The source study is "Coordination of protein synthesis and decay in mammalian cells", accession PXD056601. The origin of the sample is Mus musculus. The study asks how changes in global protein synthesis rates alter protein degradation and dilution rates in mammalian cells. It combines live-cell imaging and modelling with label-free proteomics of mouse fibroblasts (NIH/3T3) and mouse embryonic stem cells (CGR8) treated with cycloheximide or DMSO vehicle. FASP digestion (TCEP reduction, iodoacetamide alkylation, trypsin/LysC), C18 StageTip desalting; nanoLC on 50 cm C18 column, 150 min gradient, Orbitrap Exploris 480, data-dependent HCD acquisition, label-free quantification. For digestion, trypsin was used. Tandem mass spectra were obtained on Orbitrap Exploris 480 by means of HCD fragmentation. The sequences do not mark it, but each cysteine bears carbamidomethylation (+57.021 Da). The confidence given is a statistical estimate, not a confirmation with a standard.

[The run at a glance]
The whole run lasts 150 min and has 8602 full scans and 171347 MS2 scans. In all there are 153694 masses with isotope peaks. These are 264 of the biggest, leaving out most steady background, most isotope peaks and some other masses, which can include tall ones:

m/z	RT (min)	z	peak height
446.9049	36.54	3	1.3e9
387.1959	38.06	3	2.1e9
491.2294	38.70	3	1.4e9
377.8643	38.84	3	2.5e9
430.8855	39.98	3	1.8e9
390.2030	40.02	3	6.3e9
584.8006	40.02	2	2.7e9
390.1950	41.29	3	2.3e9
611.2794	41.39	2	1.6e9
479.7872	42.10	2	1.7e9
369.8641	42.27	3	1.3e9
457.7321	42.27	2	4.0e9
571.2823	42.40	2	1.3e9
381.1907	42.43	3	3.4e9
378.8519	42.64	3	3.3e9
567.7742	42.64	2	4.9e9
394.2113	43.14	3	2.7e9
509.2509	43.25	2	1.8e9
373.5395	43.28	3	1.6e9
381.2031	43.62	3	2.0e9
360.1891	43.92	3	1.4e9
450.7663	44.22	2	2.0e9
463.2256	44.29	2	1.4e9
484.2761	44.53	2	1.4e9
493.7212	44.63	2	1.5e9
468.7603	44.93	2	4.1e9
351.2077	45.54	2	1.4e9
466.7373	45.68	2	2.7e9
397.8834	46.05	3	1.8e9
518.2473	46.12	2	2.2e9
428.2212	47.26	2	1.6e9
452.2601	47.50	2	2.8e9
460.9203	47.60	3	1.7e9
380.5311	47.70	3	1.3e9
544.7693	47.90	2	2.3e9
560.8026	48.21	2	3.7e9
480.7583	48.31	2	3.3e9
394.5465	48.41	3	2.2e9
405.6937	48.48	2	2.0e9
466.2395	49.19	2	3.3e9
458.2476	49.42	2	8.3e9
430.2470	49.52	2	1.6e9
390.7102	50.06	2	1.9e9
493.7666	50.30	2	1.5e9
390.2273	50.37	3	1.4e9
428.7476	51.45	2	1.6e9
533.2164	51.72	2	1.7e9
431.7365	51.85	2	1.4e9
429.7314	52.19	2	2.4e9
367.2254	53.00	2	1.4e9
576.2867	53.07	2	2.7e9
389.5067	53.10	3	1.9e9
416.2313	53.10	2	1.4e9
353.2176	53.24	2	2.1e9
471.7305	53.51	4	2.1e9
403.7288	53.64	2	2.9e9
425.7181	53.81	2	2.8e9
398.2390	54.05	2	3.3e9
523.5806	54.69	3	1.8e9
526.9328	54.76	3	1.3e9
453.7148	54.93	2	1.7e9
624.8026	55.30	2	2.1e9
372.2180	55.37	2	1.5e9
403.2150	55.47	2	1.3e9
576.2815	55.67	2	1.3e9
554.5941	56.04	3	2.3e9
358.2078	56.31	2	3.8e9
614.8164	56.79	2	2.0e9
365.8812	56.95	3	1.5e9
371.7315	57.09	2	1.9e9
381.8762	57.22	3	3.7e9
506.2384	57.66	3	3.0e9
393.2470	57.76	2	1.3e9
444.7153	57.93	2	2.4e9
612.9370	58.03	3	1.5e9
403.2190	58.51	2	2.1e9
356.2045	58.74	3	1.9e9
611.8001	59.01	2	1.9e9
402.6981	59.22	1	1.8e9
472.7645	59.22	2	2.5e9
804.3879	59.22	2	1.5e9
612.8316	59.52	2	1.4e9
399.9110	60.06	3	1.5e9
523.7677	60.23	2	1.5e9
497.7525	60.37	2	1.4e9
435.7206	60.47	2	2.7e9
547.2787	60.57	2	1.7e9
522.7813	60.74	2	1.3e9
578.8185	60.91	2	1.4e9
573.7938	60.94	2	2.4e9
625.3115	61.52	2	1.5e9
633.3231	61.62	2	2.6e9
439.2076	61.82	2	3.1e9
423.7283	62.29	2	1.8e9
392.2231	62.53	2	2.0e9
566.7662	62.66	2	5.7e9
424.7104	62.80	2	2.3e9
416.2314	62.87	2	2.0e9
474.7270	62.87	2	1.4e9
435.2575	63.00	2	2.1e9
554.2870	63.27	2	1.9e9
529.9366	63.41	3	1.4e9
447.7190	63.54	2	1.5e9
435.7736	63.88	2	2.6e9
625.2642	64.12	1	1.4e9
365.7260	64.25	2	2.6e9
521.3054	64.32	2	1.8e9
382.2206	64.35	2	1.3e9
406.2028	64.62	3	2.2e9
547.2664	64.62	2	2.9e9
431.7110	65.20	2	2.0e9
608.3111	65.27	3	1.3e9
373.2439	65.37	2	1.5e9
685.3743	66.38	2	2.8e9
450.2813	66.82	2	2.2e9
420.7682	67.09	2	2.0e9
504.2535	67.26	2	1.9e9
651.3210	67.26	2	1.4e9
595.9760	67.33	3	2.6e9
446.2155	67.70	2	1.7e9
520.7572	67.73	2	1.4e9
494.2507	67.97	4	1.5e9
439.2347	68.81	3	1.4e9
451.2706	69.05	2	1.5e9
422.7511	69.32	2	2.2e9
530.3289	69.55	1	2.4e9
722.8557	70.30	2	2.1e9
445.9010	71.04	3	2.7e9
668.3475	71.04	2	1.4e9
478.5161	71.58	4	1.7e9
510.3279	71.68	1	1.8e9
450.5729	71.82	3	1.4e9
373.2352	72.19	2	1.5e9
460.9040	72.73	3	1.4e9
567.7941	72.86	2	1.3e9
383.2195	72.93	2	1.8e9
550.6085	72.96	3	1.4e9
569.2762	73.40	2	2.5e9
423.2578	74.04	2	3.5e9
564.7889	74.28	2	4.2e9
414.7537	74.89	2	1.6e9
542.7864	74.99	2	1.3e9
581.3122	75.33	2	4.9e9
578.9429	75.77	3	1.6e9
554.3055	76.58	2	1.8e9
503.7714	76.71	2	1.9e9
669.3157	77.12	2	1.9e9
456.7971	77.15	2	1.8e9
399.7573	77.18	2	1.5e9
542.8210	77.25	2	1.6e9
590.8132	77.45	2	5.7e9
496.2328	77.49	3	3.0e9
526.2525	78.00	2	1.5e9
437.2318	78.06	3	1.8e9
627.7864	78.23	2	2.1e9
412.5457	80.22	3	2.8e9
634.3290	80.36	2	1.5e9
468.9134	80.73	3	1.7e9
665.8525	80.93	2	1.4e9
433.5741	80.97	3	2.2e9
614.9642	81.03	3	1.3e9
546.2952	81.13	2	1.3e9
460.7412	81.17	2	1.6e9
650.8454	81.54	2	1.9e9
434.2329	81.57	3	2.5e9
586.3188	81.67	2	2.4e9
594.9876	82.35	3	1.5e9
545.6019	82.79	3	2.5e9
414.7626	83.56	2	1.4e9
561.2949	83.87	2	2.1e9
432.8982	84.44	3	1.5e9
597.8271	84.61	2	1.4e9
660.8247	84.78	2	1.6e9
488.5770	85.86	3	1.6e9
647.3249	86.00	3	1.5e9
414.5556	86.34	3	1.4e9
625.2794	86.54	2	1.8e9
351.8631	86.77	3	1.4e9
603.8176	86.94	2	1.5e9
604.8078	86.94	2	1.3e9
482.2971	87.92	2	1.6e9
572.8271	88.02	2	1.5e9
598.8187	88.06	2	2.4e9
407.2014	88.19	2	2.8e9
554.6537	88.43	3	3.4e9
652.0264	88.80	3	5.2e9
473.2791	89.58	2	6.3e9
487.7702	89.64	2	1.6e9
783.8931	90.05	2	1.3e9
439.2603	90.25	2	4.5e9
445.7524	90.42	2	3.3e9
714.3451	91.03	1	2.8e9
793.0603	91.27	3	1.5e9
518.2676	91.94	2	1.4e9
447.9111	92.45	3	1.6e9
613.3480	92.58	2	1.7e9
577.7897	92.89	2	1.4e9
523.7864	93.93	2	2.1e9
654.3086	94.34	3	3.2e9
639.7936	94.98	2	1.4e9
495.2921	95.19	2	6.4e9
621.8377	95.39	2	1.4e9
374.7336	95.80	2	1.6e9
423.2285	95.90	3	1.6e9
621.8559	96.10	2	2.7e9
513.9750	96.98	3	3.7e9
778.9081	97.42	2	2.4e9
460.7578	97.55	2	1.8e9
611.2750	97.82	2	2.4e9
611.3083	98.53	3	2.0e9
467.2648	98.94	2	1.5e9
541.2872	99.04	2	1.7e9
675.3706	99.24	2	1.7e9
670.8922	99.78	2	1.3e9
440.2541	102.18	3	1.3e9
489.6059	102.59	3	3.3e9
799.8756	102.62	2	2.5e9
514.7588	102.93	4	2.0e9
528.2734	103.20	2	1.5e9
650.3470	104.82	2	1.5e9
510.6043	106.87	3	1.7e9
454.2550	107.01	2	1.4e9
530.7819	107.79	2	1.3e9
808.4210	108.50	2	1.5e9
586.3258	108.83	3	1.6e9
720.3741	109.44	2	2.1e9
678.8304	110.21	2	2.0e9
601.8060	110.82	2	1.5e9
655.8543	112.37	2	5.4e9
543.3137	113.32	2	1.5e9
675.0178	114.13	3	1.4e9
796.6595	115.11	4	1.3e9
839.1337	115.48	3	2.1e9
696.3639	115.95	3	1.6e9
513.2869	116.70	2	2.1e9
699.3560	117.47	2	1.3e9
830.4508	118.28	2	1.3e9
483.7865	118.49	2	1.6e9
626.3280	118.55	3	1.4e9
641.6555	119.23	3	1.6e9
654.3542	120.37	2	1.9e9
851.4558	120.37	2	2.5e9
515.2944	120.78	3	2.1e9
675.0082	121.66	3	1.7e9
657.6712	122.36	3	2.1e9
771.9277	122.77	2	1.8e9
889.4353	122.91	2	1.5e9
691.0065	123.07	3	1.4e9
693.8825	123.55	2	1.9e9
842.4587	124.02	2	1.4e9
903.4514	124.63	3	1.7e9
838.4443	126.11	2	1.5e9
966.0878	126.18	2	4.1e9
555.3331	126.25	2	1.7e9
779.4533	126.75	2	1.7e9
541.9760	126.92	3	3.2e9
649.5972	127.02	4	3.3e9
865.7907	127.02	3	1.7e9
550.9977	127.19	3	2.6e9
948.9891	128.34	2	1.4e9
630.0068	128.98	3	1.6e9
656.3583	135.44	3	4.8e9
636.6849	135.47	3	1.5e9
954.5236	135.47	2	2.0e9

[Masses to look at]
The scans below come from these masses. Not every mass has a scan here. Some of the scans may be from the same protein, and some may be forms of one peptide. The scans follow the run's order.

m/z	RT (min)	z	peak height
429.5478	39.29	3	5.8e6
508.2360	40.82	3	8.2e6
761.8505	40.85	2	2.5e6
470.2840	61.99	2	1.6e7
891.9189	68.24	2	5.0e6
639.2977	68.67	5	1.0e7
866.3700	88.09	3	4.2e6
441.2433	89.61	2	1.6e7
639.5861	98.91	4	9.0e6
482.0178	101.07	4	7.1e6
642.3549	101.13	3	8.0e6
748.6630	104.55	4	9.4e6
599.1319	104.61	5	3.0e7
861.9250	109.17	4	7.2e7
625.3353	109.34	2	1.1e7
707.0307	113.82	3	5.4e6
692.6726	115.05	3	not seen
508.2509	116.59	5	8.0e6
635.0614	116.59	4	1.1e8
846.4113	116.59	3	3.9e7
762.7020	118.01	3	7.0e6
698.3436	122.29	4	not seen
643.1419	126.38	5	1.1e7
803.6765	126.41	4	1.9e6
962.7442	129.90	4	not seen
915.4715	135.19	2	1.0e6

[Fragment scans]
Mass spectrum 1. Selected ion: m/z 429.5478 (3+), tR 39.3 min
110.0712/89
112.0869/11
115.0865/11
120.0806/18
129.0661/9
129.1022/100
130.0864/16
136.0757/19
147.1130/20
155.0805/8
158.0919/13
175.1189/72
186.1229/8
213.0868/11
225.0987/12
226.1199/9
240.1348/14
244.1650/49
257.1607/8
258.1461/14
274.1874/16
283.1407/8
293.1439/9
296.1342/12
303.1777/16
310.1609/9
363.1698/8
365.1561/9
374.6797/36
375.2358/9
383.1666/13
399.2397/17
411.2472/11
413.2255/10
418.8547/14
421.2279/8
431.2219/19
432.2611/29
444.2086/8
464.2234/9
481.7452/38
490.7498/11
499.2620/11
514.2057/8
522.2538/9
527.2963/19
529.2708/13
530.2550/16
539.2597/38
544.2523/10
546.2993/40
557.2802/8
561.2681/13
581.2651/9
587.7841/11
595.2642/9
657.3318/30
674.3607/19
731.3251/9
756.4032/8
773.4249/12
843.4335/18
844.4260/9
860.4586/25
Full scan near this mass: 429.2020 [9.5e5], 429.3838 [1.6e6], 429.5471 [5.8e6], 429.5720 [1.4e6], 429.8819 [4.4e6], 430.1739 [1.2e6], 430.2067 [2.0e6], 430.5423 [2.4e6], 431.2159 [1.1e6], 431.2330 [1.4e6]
ID: MGTHSVQNGTVR
How sure: high
Also possible: -
Fragment assignments: 110.0712 (imm H), 112.0869 (imm R-NH3), 158.0919 (y1-NH3), 175.1189 (y1), 240.1348 (GTV-H2O internal), 257.1607 (y2-NH3), 258.1461 (GTV internal), 274.1874 (y2), 296.1342 (GTH internal), 375.2358 (y3), 383.1666 (GTHS internal), 432.2611 (y4), 490.7498 (y9-NH3(2+)), 499.2620 (y9(2+)), 514.2057 (b5), 529.2708 (y5-NH3), 546.2993 (y5), 595.2642 (b6-H2O), 657.3318 (y6-NH3), 674.3607 (y6), 756.4032 (y7-NH3), 773.4249 (y7), 843.4335 (y8-NH3), 860.4586 (y8)

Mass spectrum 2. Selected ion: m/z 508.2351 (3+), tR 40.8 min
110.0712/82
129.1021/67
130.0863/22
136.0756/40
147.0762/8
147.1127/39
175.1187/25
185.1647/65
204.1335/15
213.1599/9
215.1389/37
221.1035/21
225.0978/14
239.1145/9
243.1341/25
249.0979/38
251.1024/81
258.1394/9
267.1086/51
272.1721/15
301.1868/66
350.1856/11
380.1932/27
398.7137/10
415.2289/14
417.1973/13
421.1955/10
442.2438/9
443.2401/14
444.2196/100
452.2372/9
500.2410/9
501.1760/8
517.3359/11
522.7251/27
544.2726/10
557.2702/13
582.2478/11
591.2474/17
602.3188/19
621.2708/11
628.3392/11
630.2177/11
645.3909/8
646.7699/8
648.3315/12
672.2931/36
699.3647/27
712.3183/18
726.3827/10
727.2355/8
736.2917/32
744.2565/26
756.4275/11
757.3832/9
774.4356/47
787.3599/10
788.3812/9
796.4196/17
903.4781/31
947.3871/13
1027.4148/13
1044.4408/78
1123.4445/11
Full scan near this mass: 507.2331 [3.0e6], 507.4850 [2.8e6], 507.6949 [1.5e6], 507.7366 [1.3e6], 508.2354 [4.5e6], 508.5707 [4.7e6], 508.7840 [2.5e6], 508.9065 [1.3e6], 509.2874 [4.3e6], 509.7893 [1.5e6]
ID: VIEHPCNEENPGK
How sure: high
Also possible: -
Fragment assignments: 110.0712 (imm H), 129.1021 (y1-H2O), 130.0863 (y1-NH3), 147.1127 (y1), 185.1647 (a2), 204.1335 (y2), 213.1599 (b2), 301.1868 (y3), 380.1932 (IEH internal), 415.2289 (y4), 501.1760 (PCNE internal), 522.7251 (y9(2+)), 544.2726 (y5), 582.2478 (y10-H2O(2+)), 591.2474 (y10(2+)), 630.2177 (PCNEE internal), 646.7699 (y11-H2O(2+)), 712.3183 (y12(2+)), 744.2565 (PCNEEN internal), 787.3599 (y7), 947.3871 (y8), 1027.4148 (y9-NH3), 1044.4408 (y9)

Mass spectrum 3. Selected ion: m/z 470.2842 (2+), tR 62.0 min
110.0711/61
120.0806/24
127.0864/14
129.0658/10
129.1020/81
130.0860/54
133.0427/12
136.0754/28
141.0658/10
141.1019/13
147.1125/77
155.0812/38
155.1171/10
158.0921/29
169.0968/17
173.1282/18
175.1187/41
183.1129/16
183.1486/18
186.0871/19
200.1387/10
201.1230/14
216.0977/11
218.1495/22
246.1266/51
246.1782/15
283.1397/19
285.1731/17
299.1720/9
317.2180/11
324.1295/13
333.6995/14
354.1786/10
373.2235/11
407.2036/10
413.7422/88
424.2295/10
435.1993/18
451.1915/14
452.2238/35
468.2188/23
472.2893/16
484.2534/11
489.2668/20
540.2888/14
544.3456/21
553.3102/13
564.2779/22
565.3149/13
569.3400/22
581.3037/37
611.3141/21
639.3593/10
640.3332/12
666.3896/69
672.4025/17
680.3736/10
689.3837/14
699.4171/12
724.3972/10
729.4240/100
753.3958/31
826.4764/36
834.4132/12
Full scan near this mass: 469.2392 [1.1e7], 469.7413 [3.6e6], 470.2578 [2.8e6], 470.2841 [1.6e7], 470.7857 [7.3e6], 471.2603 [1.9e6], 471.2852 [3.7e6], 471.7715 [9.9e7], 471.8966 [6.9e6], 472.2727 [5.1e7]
ID: LPGQANLVK
How sure: high
Also possible: -
Fragment assignments: 129.1020 (y1-H2O), 130.0860 (y1-NH3), 147.1125 (y1), 183.1486 (a2), 246.1782 (y2), 283.1397 (PGQ internal), 299.1720 (ANL internal), 354.1786 (PGQA internal), 413.7422 (y8(2+)), 468.2188 (PGQAN internal), 544.3456 (y5), 553.3102 (a6), 564.2779 (b6-NH3), 581.3037 (b6), 672.4025 (y6), 729.4240 (y7), 826.4764 (y8)

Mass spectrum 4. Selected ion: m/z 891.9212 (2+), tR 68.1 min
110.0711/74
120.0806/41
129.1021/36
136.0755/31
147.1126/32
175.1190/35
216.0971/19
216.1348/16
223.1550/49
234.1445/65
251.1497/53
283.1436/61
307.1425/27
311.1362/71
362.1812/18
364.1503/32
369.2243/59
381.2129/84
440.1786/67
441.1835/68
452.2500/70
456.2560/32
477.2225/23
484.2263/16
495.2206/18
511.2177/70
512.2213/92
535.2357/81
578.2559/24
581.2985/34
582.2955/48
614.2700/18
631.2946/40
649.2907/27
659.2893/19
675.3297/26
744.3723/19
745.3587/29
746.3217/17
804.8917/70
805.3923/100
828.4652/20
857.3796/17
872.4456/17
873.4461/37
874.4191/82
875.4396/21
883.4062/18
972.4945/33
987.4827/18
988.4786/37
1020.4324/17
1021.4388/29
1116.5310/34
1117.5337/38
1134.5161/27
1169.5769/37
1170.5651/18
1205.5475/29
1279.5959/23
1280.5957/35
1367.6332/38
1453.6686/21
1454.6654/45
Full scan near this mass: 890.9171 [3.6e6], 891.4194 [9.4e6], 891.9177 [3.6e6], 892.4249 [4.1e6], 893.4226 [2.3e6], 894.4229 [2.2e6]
ID: HLEDAGSTPSIGENDLK
How sure: fairly high
Also possible: -
Fragment assignments: 110.0711 (imm H), 129.1021 (y1-H2O), 147.1126 (y1), 223.1550 (a2), 251.1497 (b2), 362.1812 (b3-H2O), 495.2206 (b4), 675.3297 (y6), 875.4396 (y8), 883.4062 (p-NH3(2+)), 972.4945 (y9)

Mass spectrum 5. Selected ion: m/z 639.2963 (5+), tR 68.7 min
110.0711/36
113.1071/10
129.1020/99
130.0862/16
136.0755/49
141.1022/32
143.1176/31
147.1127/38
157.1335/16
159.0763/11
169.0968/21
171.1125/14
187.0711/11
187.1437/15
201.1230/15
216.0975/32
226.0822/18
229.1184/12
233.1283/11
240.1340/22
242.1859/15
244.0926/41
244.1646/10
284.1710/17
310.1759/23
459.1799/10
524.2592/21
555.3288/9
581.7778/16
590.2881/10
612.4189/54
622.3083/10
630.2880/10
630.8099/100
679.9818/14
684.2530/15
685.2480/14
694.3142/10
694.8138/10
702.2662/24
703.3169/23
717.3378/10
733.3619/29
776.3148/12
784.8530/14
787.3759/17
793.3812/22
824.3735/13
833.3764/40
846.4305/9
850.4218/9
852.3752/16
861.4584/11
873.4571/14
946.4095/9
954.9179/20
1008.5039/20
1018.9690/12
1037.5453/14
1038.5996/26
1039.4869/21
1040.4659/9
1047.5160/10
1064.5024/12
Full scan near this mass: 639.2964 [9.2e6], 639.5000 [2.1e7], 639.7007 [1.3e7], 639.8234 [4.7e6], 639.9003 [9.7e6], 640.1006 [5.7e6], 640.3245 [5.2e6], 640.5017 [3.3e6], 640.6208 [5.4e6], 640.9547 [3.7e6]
ID: NETGGGEGIEVLKNEPYENDGEKGQYTHK
How sure: high
Also possible: -
Fragment assignments: 110.0711 (imm H), 129.1020 (y1-H2O), 130.0862 (y1-NH3), 136.0755 (imm Y), 143.1176 (GI-CO internal), 147.1127 (y1), 159.0763 (TG internal), 171.1125 (GI internal), 187.0711 (GE internal), 201.1230 (EV-CO internal), 216.0975 (a2), 226.0822 (b2-H2O), 229.1184 (EV internal), 242.1859 (LK internal), 244.0926 (b2), 284.1710 (y2), 459.1799 (b5), 524.2592 (y9(2+)), 581.7778 (y10(2+)), 630.2880 (y11-NH3(2+)), 684.2530 (b8-H2O), 685.2480 (b8-NH3), 694.3142 (y12-H2O(2+)), 694.8138 (y12-NH3(2+)), 702.2662 (b8), 703.3169 (y12(2+)), 717.3378 (y18(3+)), 733.3619 (y6), 784.8530 (y13(2+)), 793.3812 (y20(3+)), 824.3735 (y14-H2O(2+)), 833.3764 (y14(2+)), 861.4584 (y7), 946.4095 (y16-NH3(2+)), 954.9179 (y16(2+)), 1018.9690 (y17(2+)), 1047.5160 (y9)

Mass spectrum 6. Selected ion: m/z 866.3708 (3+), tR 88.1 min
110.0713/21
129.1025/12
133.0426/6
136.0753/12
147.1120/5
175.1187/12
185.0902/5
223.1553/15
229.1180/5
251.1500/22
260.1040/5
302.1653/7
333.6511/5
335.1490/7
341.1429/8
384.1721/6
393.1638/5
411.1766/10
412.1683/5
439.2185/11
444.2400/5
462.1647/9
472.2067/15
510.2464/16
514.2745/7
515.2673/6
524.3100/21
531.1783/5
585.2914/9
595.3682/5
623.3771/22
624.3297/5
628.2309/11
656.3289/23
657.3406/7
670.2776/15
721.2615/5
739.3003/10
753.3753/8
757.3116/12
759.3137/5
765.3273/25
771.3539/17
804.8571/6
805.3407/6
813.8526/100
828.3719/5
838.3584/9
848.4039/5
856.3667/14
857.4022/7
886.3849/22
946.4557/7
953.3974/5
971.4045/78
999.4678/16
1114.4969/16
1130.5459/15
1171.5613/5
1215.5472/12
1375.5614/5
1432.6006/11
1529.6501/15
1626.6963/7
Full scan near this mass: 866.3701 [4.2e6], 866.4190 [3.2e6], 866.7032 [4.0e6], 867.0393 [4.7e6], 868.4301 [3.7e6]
ID: HLCVCSVDPPGCTDIDDALHCR
How sure: high
Also possible: -
Fragment assignments: 110.0713 (imm H), 133.0426 (imm C(cam)), 175.1187 (y1), 223.1553 (a2), 229.1180 (DI internal), 251.1500 (b2), 260.1040 (CV internal), 335.1490 (y2), 393.1638 (b3-H2O), 411.1766 (b3), 462.1647 (CSVD internal), 472.2067 (y3), 510.2464 (b4), 585.2914 (y4), 656.3289 (y5), 670.2776 (b5), 739.3003 (b6-H2O), 757.3116 (b6), 765.3273 (y13(2+)), 771.3539 (y6), 804.8571 (y14-H2O(2+)), 805.3407 (y14-NH3(2+)), 813.8526 (y14(2+)), 838.3584 (b7-H2O), 856.3667 (b7), 886.3849 (y7), 953.3974 (b8-H2O), 971.4045 (b8), 999.4678 (y8), 1114.4969 (y9), 1215.5472 (y10), 1375.5614 (y11), 1432.6006 (y12), 1529.6501 (y13), 1626.6963 (y14)

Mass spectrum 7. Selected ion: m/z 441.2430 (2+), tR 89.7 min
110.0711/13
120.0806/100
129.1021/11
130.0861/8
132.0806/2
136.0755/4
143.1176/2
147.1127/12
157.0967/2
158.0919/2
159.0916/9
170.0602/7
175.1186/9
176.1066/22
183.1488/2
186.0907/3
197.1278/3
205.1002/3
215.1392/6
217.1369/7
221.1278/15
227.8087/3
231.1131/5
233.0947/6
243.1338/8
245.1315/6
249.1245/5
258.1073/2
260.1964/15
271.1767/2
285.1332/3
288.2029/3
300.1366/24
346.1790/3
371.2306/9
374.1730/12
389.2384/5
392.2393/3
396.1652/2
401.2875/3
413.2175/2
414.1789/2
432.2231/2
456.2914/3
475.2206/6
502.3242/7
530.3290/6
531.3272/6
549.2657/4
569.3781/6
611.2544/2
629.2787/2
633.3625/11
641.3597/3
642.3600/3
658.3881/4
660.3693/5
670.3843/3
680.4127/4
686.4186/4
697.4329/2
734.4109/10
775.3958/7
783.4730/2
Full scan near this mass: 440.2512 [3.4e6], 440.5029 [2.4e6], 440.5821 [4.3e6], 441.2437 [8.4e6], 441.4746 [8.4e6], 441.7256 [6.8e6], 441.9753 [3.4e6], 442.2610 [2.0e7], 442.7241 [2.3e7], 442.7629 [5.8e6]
ID: FTMIEIK
How sure: high
Also possible: -
Fragment assignments: 120.0806 (imm F), 129.1021 (y1-H2O), 130.0861 (y1-NH3), 147.1127 (y1), 205.1002 (TM-CO internal), 215.1392 (IE-CO internal), 217.1369 (MI-CO internal), 221.1278 (a2), 231.1131 (b2-H2O), 233.0947 (TM internal), 243.1338 (IE internal), 245.1315 (MI internal), 249.1245 (b2), 260.1964 (y2), 346.1790 (TMI internal), 371.2306 (y3-H2O), 374.1730 (MIE internal), 389.2384 (y3), 475.2206 (TMIE internal), 502.3242 (y4), 633.3625 (y5), 734.4109 (y6)

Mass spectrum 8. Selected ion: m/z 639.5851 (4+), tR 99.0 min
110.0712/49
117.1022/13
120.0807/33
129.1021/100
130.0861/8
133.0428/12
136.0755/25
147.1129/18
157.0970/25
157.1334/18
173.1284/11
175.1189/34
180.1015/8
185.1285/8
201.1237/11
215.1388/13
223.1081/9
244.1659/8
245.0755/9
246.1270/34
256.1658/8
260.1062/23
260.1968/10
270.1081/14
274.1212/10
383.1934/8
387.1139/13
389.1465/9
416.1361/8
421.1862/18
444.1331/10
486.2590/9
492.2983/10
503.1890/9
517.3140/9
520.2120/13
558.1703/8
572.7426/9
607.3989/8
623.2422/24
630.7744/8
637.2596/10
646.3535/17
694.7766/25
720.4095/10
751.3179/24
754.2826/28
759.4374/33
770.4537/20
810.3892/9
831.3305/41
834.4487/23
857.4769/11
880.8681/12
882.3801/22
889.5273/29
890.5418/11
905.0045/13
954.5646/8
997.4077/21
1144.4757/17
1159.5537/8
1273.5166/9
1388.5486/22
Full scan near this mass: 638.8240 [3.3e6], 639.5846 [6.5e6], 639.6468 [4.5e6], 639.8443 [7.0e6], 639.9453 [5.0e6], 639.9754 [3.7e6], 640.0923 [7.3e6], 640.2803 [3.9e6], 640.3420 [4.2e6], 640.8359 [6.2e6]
ID: SNGNFVQPGDLVLSHTPGQPLHIK
How sure: fairly high
Also possible: -
Fragment assignments: 110.0712 (imm H), 120.0807 (imm F), 129.1021 (y1-H2O), 130.0861 (y1-NH3), 147.1129 (y1), 260.1968 (y2), 270.1081 (PGD internal), 383.1934 (PGDL internal), 503.1890 (b5-NH3), 520.2120 (b5), 607.3989 (y5), 646.3535 (y18(3+)), 770.4537 (y14(2+)), 889.5273 (y8), 905.0045 (y17(2+))
Likely also present: GVVCIDEFDKMSDMDR/3 at m/z 639.61, with 157.0970 (b2), 175.1189 (y1), 256.1658 (b3), 421.1862 (y3), 623.2422 (y5), 754.2826 (y6), 882.3801 (y7), 997.4077 (y8), 1144.4757 (y9), 1273.5166 (y10), 1388.5486 (y11)

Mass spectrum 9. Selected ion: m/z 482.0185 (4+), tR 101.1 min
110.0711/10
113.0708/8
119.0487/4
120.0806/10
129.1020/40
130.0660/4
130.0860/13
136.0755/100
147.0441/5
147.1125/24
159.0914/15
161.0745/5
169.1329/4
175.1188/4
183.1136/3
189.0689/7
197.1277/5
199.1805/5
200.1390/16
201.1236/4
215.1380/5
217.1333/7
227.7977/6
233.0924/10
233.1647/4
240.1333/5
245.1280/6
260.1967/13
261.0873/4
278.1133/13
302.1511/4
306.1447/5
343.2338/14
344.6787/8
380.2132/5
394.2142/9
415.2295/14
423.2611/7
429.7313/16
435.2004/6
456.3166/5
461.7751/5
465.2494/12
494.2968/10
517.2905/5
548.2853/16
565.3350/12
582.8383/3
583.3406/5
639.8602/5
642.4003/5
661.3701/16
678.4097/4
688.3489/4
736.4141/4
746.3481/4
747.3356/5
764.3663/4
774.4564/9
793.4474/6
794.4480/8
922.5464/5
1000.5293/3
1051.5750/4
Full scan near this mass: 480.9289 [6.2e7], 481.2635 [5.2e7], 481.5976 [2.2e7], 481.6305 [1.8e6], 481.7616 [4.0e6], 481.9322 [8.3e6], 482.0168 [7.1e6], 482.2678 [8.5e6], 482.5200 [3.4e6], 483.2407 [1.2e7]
ID: THIHQAVAAAPWWLPVK
How sure: high
Also possible: -
Fragment assignments: 110.0711 (imm H), 129.1020 (y1-H2O), 130.0860 (y1-NH3), 147.1125 (y1), 159.0914 (imm W), 240.1333 (AAP internal), 245.1280 (b4(2+)), 343.2338 (y3), 344.6787 (b6(2+)), 394.2142 (b7(2+)), 429.7313 (b8(2+)), 456.3166 (y4), 465.2494 (b9(2+)), 642.4003 (y5), 688.3489 (b6), 1000.5293 (b10)

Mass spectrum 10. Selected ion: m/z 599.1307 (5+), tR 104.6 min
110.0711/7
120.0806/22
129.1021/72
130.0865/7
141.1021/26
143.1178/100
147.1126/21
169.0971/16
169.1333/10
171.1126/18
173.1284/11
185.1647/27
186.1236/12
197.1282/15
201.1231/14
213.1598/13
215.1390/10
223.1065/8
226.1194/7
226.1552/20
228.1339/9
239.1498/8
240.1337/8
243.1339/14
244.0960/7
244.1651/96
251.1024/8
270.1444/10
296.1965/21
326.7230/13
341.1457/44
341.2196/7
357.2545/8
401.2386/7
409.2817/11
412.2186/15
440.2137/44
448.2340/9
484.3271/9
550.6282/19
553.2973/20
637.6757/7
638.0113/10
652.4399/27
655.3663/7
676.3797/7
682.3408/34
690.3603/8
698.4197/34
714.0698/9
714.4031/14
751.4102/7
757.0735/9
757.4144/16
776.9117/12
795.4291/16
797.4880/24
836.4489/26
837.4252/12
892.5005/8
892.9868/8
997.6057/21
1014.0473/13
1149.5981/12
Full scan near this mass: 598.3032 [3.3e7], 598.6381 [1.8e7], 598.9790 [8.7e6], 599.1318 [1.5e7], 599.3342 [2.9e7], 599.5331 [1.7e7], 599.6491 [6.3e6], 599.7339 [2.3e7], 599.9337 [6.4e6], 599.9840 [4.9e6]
ID: GLPAGDVLELVQKPHEGPGEMGKPVVIPK
How sure: fairly high
Also possible: -
Fragment assignments: 110.0711 (imm H), 129.1021 (y1-H2O), 130.0865 (y1-NH3), 143.1178 (a2), 147.1126 (y1), 171.1126 (b2), 226.1194 (PAG internal), 226.1552 (y2-H2O), 244.1651 (y2), 296.1965 (PVV internal), 326.7230 (y6(2+)), 341.1457 (PAGD internal), 341.2196 (LVQ internal), 357.2545 (y3), 409.2817 (PVVI internal), 440.2137 (PAGDV internal), 553.2973 (PAGDVL internal), 652.4399 (y6), 676.3797 (y19(3+)), 714.0698 (y20(3+)), 714.4031 (y20(3+)+i), 836.4489 (y16(2+)), 1014.0473 (y19(2+))

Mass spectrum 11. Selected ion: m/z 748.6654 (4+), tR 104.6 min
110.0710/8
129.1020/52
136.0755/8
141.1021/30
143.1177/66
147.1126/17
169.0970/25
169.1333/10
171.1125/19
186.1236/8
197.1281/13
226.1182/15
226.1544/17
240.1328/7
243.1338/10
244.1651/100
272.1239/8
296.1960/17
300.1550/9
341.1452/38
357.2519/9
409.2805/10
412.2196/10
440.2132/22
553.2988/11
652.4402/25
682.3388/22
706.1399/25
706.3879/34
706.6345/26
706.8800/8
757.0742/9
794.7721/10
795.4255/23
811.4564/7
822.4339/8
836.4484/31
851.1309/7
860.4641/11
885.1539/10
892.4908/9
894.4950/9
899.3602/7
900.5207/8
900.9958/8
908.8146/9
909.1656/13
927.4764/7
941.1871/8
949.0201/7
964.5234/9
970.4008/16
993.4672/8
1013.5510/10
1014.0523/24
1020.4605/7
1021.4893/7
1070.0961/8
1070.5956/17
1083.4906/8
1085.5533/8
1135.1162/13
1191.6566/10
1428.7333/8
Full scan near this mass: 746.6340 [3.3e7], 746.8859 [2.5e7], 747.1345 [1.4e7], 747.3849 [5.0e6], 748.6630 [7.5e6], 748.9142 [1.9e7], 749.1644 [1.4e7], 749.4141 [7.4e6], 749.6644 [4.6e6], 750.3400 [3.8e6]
The same neutral mass as scan 10, in a different charge state and at about the same time. Recurring here: that scan's b2, y1, y2, y3, y6, y16(2+) and y19(2+).
ID: GLPAGDVLELVQKPHEGPGEMGKPVVIPK
How sure: fairly high
Also possible: -
Fragment assignments: 110.0710 (imm H), 129.1020 (y1-H2O), 143.1177 (a2), 147.1126 (y1), 171.1125 (b2), 226.1182 (PAG internal), 226.1544 (y2-H2O), 244.1651 (y2), 272.1239 (GDV internal), 296.1960 (PVV internal), 341.1452 (PAGD internal), 357.2519 (y3), 409.2805 (PVVI internal), 440.2132 (PAGDV internal), 553.2988 (PAGDVL internal), 652.4402 (y6), 706.1399 (y27(4+)), 706.3879 (y27(4+)+i), 706.6345 (y27(4+)+2i), 706.8800 (y27(4+)+3i), 757.0742 (y21(3+)), 794.7721 (y22(3+)), 836.4484 (y16(2+)), 885.1539 (y25(3+)), 908.8146 (y26(3+)), 941.1871 (y27(3+)), 964.5234 (y18(2+)), 1014.0523 (y19(2+)), 1070.5956 (y20(2+)), 1135.1162 (y21(2+)), 1191.6566 (y22(2+))

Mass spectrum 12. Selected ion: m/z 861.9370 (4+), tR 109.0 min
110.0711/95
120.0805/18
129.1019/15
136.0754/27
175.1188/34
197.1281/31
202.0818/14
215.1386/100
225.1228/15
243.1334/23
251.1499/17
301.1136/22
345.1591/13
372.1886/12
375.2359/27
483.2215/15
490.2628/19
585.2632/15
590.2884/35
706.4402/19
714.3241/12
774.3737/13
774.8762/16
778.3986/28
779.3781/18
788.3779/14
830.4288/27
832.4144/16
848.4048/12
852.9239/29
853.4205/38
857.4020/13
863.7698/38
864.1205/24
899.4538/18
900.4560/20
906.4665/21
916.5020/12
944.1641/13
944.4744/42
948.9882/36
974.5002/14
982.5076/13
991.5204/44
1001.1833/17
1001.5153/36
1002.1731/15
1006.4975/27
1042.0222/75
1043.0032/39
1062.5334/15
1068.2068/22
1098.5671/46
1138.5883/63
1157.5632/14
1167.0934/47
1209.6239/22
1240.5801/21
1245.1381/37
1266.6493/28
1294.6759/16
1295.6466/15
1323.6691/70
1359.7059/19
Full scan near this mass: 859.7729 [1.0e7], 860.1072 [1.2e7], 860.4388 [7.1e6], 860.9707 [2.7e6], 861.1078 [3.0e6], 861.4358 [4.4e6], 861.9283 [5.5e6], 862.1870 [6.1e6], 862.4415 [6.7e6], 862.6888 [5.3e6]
ID: ELSNGNLEVGVHIADVSHFIRPGNALDQESAR
How sure: fairly high
Also possible: -
Fragment assignments: 110.0711 (imm H), 120.0805 (imm F), 175.1188 (y1), 202.0818 (SN internal), 215.1386 (a2), 225.1228 (b2-H2O), 243.1334 (b2), 251.1499 (HI internal), 372.1886 (LSNG internal), 483.2215 (b5-H2O), 590.2884 (y5), 778.3986 (y21(3+)), 830.4288 (y23(3+)), 857.4020 (b8), 899.4538 (y16(2+)), 906.4665 (y25(3+)), 944.1641 (y26(3+)), 948.9882 (y17(2+)), 1001.1833 (y28(3+)), 1001.5153 (y28(3+)+i), 1006.4975 (y18(2+)), 1042.0222 (y19(2+)), 1068.2068 (y30(3+)), 1098.5671 (y20(2+)), 1157.5632 (y11), 1167.0934 (y21(2+)), 1245.1381 (y23(2+)), 1294.6759 (y24(2+)), 1295.6466 (y12-H2O)

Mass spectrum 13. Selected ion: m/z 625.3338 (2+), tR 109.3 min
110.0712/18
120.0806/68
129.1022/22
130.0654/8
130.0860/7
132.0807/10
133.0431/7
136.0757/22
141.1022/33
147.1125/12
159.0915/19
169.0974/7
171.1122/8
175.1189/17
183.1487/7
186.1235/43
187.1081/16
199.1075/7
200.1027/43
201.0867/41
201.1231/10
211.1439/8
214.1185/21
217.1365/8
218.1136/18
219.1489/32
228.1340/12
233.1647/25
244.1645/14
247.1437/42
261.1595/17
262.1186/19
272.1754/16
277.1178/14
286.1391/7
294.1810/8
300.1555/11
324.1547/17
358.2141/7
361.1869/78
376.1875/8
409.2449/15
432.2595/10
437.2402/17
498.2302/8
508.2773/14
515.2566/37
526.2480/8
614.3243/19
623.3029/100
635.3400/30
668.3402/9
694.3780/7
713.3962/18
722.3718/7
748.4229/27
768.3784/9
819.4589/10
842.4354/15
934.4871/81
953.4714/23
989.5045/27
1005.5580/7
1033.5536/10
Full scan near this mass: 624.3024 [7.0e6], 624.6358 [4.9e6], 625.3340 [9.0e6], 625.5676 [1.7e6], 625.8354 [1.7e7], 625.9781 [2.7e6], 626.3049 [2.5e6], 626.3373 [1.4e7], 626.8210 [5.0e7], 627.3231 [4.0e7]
ID: FLFEVVPGGER
How sure: high
Also possible: -
Fragment assignments: 120.0806 (imm F), 175.1189 (y1), 233.1647 (a2), 261.1595 (b2), 361.1869 (y3), 376.1875 (FEV internal), 498.2302 (y5-NH3), 515.2566 (y5), 614.3243 (y6), 713.3962 (y7), 842.4354 (y8), 989.5045 (y9)

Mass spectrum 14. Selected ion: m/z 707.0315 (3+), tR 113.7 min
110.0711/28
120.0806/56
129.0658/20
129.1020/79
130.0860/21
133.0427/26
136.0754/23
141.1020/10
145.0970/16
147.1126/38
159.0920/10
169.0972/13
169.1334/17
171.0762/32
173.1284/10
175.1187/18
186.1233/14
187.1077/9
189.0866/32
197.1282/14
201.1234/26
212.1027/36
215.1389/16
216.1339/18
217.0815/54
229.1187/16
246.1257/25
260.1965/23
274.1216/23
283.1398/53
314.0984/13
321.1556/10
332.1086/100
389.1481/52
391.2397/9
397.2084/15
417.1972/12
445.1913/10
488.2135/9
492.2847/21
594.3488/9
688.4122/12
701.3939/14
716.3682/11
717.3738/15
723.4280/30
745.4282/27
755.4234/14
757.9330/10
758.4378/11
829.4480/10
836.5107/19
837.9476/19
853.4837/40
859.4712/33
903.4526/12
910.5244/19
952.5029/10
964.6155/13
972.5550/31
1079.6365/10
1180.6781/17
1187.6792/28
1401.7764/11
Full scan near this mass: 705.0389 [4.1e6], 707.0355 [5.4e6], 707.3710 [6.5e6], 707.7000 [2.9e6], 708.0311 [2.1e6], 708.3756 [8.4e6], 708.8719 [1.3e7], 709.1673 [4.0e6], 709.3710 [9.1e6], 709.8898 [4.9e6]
ID: TDDLCLDVSKLNGPVTMLK
How sure: high
Also possible: -
Fragment assignments: 129.1020 (y1-H2O), 130.0860 (y1-NH3), 133.0427 (imm C(cam)), 147.1126 (y1), 189.0866 (a2), 217.0815 (b2), 260.1965 (y2), 314.0984 (b3-H2O), 332.1086 (b3), 389.1481 (DLC internal), 391.2397 (y3), 417.1972 (a4), 445.1913 (b4), 488.2135 (CLDV internal), 492.2847 (y4), 594.3488 (y11(2+)), 688.4122 (y6), 701.3939 (y13(2+)), 745.4282 (y7), 757.9330 (y14(2+)), 758.4378 (y14(2+)+i), 837.9476 (y15(2+)), 859.4712 (y8), 972.5550 (y9), 1187.6792 (y11), 1401.7764 (y13)

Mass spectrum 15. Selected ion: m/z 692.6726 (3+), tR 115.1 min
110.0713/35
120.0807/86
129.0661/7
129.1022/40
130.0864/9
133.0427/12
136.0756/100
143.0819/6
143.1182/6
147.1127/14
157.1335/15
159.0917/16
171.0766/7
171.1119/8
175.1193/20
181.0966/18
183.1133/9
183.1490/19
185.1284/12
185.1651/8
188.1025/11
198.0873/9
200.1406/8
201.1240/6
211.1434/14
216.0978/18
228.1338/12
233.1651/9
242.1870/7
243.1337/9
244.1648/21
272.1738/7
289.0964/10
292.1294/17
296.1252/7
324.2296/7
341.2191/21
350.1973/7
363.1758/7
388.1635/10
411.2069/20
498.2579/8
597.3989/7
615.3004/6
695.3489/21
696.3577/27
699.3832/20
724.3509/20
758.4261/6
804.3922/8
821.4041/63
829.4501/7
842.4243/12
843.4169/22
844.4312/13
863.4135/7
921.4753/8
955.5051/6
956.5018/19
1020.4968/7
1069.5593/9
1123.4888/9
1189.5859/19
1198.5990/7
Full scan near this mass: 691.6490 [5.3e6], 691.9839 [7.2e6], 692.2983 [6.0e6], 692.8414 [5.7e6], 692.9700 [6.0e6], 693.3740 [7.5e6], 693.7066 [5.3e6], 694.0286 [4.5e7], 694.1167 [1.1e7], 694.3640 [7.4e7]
ID: LAFSCIWEMNHNAEILK
How sure: fairly high
Also possible: -
Fragment assignments: 110.0713 (imm H), 120.0807 (imm F), 129.1022 (y1-H2O), 130.0864 (y1-NH3), 133.0427 (imm C(cam)), 147.1127 (y1), 157.1335 (a2), 159.0917 (imm W), 185.1284 (b2), 242.1870 (y2-H2O), 921.4753 (y8-NH3), 1069.5593 (y9), 1198.5990 (y10)

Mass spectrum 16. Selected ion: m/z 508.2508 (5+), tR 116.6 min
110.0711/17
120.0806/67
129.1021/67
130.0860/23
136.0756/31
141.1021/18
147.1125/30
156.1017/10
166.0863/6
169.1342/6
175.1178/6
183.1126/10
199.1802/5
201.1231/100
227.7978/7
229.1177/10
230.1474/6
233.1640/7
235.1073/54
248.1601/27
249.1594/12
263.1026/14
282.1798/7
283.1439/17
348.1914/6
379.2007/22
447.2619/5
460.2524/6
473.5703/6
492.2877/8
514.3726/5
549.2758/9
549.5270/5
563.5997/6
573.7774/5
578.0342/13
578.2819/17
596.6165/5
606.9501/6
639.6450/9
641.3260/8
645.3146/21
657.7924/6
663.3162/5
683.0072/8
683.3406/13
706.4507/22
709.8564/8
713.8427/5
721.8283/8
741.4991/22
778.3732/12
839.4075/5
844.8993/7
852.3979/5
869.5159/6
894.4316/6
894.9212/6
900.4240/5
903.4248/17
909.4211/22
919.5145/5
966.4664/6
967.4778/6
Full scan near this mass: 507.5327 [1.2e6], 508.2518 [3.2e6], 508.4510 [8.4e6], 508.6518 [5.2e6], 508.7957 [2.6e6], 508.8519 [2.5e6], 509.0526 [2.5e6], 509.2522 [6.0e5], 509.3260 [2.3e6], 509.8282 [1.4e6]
ID: DIDFLKEEEHDRFLEEIMTK
How sure: high
Also possible: -
Fragment assignments: 110.0711 (imm H), 120.0806 (imm F), 129.1021 (y1-H2O), 130.0860 (y1-NH3), 147.1125 (y1), 201.1231 (a2), 229.1177 (b2), 230.1474 (y2-H2O), 235.1073 (DF-CO internal), 248.1601 (y2), 263.1026 (DF internal), 379.2007 (y3), 473.5703 (y11(3+)), 492.2877 (y4), 596.6165 (b14(3+)), 639.6450 (b15(3+)), 641.3260 (y10(2+)), 645.3146 (y15(3+)), 683.0072 (y16(3+)), 683.3406 (y16(3+)+i), 709.8564 (y11(2+)), 894.4316 (b14(2+)), 894.9212 (y14-NH3(2+)), 903.4248 (y14(2+)), 967.4778 (y15(2+))

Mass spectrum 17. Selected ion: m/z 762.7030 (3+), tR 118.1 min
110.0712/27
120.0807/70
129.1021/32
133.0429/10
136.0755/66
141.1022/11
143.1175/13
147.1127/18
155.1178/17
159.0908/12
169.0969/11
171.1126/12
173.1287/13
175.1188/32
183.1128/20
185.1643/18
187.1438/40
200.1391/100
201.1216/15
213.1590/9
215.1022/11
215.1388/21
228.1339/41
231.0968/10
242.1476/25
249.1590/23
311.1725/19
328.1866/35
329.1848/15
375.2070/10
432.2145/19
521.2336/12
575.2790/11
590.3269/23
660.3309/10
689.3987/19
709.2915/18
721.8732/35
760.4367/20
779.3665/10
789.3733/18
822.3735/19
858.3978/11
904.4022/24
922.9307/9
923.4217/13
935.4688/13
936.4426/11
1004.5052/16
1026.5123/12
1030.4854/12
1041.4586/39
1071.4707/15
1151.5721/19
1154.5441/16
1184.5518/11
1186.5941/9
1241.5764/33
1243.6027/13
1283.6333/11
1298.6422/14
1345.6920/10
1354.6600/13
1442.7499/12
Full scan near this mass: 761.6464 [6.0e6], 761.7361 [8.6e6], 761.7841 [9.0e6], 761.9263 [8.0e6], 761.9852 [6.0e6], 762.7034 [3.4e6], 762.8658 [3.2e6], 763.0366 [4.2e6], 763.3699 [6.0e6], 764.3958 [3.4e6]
ID: NLTLETEMLSLHDELDQER
How sure: high
Also possible: -
Fragment assignments: 110.0712 (imm H), 175.1188 (y1), 200.1391 (a2), 228.1339 (b2), 311.1725 (b3-H2O), 329.1848 (b3), 521.2336 (y8(2+)), 660.3309 (y5), 789.3733 (y6), 858.3978 (y14(2+)), 904.4022 (y7), 1041.4586 (y8), 1154.5441 (y9), 1241.5764 (y10), 1354.6600 (y11)

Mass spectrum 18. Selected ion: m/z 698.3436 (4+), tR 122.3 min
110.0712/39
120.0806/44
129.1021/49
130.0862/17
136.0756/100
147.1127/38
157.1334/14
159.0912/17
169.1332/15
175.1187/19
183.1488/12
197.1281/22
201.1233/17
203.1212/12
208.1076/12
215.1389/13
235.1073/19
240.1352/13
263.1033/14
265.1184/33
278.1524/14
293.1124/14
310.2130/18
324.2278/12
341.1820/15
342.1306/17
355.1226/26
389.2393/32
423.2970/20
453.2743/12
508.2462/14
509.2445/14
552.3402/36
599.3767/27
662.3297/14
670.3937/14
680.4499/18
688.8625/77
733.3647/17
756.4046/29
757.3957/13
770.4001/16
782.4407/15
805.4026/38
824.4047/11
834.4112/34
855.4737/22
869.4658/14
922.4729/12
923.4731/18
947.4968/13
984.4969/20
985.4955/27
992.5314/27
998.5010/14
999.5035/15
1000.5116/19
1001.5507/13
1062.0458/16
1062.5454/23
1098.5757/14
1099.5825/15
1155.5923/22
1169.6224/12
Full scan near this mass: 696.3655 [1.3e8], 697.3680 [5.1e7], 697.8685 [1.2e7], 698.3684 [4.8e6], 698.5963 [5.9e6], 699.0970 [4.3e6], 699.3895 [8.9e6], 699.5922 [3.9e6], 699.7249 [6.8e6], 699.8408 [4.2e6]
ID: YEDFLSCATLLSKEEEAGVKELMK
How sure: low
Also possible: -
Fragment assignments: 120.0806 (imm F), 129.1021 (y1-H2O), 130.0862 (y1-NH3), 136.0756 (imm Y), 147.1127 (y1), 265.1184 (a2), 278.1524 (y2), 293.1124 (b2), 1062.0458 (y19(2+)), 1062.5454 (y19(2+)+i)
Likely also present: QENLPDEIYHVYSFALR/3 at m/z 698.68, with 175.1187 (y1), 756.4046 (y6), 855.4737 (y7), 992.5314 (y8), 1155.5923 (y9)

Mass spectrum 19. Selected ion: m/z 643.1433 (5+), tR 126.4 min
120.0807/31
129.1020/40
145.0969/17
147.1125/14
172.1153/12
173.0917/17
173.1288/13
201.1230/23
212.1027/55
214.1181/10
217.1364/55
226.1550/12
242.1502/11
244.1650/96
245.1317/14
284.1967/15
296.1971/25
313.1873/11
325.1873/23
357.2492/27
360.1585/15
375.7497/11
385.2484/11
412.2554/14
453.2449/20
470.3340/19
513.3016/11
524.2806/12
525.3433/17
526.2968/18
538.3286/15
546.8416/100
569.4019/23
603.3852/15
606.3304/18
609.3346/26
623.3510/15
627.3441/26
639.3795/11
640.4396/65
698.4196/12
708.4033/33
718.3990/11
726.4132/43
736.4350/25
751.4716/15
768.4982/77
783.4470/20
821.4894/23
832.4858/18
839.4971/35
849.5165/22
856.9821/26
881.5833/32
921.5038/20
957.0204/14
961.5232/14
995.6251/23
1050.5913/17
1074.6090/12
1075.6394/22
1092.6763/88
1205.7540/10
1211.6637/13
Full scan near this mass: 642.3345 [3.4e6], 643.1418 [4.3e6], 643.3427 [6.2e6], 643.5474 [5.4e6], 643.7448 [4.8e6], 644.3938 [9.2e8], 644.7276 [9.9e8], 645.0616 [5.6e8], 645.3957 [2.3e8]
ID: MIDPVKEAAATATAEFLQLHLESVEELKK
How sure: fairly high
Also possible: -
Fragment assignments: 120.0807 (imm F), 129.1020 (y1-H2O), 147.1125 (y1), 217.1364 (a2), 245.1317 (b2), 360.1585 (b3), 606.3304 (y10(2+)), 718.3990 (y12-NH3(2+)), 783.4470 (y13(2+)), 856.9821 (y14(2+)), 921.5038 (y15(2+)), 957.0204 (y16(2+)), 961.5232 (y8), 1074.6090 (y9), 1211.6637 (y10)

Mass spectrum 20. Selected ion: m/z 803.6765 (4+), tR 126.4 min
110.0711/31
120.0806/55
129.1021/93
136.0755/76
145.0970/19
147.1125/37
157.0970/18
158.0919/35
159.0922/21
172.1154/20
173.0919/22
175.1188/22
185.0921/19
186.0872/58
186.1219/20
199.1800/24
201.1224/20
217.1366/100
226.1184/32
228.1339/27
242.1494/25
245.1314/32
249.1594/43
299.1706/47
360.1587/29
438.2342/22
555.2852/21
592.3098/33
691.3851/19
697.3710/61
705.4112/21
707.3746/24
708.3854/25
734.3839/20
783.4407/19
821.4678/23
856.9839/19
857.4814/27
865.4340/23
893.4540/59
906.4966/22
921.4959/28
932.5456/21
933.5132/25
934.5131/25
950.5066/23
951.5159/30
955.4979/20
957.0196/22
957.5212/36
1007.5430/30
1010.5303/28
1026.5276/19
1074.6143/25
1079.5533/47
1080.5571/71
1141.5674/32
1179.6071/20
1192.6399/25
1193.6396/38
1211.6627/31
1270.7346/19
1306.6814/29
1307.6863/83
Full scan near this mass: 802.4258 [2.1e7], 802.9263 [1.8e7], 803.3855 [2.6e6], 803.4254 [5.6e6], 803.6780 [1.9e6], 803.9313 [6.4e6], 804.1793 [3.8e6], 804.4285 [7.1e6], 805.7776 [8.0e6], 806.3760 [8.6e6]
Same neutral mass as scan 19, at another charge and at about the same time. Shared peaks include scan 19's b2, b3, y1, y10, y13(2+), y14(2+), y15(2+) and y16(2+).
ID: MIDPVKEAAATATAEFLQLHLESVEELKK
How sure: fairly high
Also possible: -
Fragment assignments: 110.0711 (imm H), 120.0806 (imm F), 129.1021 (y1-H2O), 147.1125 (y1), 217.1366 (a2), 245.1314 (b2), 360.1587 (b3), 555.2852 (b11-H2O(2+)), 783.4407 (y13(2+)), 856.9839 (y14(2+)), 857.4814 (y14(2+)+i), 921.4959 (y15(2+)), 951.5159 (y26(3+)), 955.4979 (b9), 957.0196 (y16(2+)), 957.5212 (y16(2+)+i), 1007.5430 (y17(2+)), 1026.5276 (b10), 1193.6396 (y10-H2O), 1211.6627 (y10)
Likely also present: YLSAPDHLLMPQLNSLLSATVK/3 at m/z 804.43, with 932.5456 (y9), 1010.5303 (b9), 1141.5674 (b10), 1270.7346 (y12)

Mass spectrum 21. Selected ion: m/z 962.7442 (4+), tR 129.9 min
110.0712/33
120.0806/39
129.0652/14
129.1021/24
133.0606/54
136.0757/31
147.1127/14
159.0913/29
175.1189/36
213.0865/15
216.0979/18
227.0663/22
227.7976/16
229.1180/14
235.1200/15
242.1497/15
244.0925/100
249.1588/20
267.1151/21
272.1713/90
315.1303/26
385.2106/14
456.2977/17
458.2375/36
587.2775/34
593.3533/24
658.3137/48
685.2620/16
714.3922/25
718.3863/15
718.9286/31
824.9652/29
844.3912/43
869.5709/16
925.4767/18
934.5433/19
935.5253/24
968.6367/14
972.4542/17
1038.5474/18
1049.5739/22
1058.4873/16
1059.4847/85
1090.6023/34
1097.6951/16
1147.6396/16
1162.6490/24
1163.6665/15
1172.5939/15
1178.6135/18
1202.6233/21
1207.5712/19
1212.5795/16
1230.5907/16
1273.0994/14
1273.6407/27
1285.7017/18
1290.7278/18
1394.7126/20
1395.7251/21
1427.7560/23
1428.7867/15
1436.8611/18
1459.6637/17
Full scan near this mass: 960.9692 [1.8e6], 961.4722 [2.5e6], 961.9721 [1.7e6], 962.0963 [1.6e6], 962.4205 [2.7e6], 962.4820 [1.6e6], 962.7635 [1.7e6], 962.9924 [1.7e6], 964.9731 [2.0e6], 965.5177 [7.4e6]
ID: DQASSLCPWPHYLLPDTNVLLHQIDVLEHPAIR
How sure: fairly high
Also possible: -
Fragment assignments: 110.0712 (imm H), 136.0757 (imm Y), 159.0913 (imm W), 175.1189 (y1), 216.0979 (a2), 227.0663 (b2-NH3), 244.0925 (b2), 315.1303 (b3), 456.2977 (y4), 593.3533 (y5), 714.3922 (y12(2+)), 934.5433 (y8), 1049.5739 (y9), 1090.6023 (y19(2+)), 1162.6490 (y10), 1178.6135 (y30(3+)), 1290.7278 (y11), 1427.7560 (y12)
Likely also present: MYENFVEEVDAVDNGISQWAEGEPR/3 at m/z 962.09, with 272.1713 (y2), 458.2375 (y4), 587.2775 (y5), 658.3137 (y6), 685.2620 (b5), 844.3912 (y7), 972.4542 (y8), 1059.4847 (y9)

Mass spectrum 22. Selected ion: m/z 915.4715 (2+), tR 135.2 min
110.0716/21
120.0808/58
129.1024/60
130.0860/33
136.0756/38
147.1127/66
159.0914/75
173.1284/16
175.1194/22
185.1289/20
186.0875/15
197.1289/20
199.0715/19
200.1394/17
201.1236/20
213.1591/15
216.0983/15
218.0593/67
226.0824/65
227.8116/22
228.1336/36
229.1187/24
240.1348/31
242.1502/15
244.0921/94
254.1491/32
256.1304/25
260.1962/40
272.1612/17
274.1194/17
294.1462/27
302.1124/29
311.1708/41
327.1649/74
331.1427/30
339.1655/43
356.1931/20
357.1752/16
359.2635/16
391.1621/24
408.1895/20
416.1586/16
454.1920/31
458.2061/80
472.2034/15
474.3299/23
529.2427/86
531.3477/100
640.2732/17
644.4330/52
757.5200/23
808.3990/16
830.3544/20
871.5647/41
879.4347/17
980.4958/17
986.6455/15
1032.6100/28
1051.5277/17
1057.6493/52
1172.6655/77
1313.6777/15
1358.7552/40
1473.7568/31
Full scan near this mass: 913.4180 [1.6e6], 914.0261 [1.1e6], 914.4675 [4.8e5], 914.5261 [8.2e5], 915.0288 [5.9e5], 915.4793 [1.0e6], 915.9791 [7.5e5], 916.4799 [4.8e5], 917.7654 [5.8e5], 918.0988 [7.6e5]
ID: ENLDWDWNLIGTILK
How sure: high
Also possible: -
Fragment assignments: 129.1024 (y1-H2O), 130.0860 (y1-NH3), 147.1127 (y1), 159.0914 (imm W), 200.1394 (NL-CO internal), 201.1236 (LD-CO internal), 216.0983 (a2), 226.0824 (b2-H2O), 228.1336 (NL internal), 229.1187 (LD internal), 244.0921 (b2), 254.1491 (IGT-H2O internal), 260.1962 (y2), 272.1612 (IGT internal), 274.1194 (DW-CO internal), 302.1124 (DW internal), 339.1655 (b3-H2O), 357.1752 (b3), 416.1586 (DWN internal), 454.1920 (b4-H2O), 472.2034 (b4), 474.3299 (y4), 529.2427 (NLDW internal), 531.3477 (y5), 640.2732 (b5-H2O), 644.4330 (y6), 757.5200 (y7), 871.5647 (y8), 1057.6493 (y9), 1172.6655 (y10), 1358.7552 (y11), 1473.7568 (y12)

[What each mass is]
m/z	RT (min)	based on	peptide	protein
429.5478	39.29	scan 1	MGTHSVQNGTVR	Arhgap24
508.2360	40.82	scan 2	VIEHPCNEENPGK	Arhgap24
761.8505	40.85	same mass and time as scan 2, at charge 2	VIEHPCNEENPGK	Arhgap24
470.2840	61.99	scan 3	LPGQANLVK	Arhgap24
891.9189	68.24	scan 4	HLEDAGSTPSIGENDLK	Rictor
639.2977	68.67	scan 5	NETGGGEGIEVLKNEPYENDGEKGQYTHK	Pitpnb
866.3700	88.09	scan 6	HLCVCSVDPPGCTDIDDALHCR	Dis3
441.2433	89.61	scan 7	FTMIEIK	Arhgap24
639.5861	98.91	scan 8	SNGNFVQPGDLVLSHTPGQPLHIK	Filip1l
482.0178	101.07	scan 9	THIHQAVAAAPWWLPVK	Sumf1
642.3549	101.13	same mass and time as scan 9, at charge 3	THIHQAVAAAPWWLPVK	Sumf1
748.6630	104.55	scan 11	GLPAGDVLELVQKPHEGPGEMGKPVVIPK	Galnt1
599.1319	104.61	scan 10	GLPAGDVLELVQKPHEGPGEMGKPVVIPK	Galnt1
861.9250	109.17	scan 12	ELSNGNLEVGVHIADVSHFIRPGNALDQESAR	Dis3
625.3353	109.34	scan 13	FLFEVVPGGER	a variant or close relative of Arhgap24
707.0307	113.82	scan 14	TDDLCLDVSKLNGPVTMLK	Galnt1
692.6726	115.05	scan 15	LAFSCIWEMNHNAEILK	Dis3
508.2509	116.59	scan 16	DIDFLKEEEHDRFLEEIMTK	Impdh2
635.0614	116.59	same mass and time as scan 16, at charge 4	DIDFLKEEEHDRFLEEIMTK	Impdh2
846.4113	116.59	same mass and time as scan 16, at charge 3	DIDFLKEEEHDRFLEEIMTK	Impdh2
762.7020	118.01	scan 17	NLTLETEMLSLHDELDQER	Arhgap24
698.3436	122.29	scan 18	YEDFLSCATLLSKEEEAGVKELMK (uncertain)	Arhgap24, if the peptide is right
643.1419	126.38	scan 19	MIDPVKEAAATATAEFLQLHLESVEELKK	Stx17
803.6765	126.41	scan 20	MIDPVKEAAATATAEFLQLHLESVEELKK	Stx17
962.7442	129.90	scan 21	DQASSLCPWPHYLLPDTNVLLHQIDVLEHPAIR	Dis3
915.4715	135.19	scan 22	ENLDWDWNLIGTILK	Rictor

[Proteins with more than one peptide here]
- Scans 1, 2, 3, 7, 13 and 17: 6 peptides of Rho GTPase-activating protein 24 (Arhgap24, Q8C4V1) or of its close relatives. Scan 18 may belong here too.
- Scans 4 and 22: 2 peptides of Rapamycin-insensitive companion of mTOR (Rictor, Q6QI06). These scans cover residues 542-556 and 1167-1183 of its 1708 residues.
- Scans 6, 12, 15 and 21: 4 peptides of Exosome complex exonuclease RRP44 (Dis3, Q9CSH3). These scans cover residues 54-86, 472-525 and 558-574 of its 958 residues.
- Scans 10, 11 and 14: 2 peptides of Polypeptide N-acetylgalactosaminyltransferase 1 (Galnt1, O08912). These scans cover residues 41-69 and 478-496 of its 559 residues.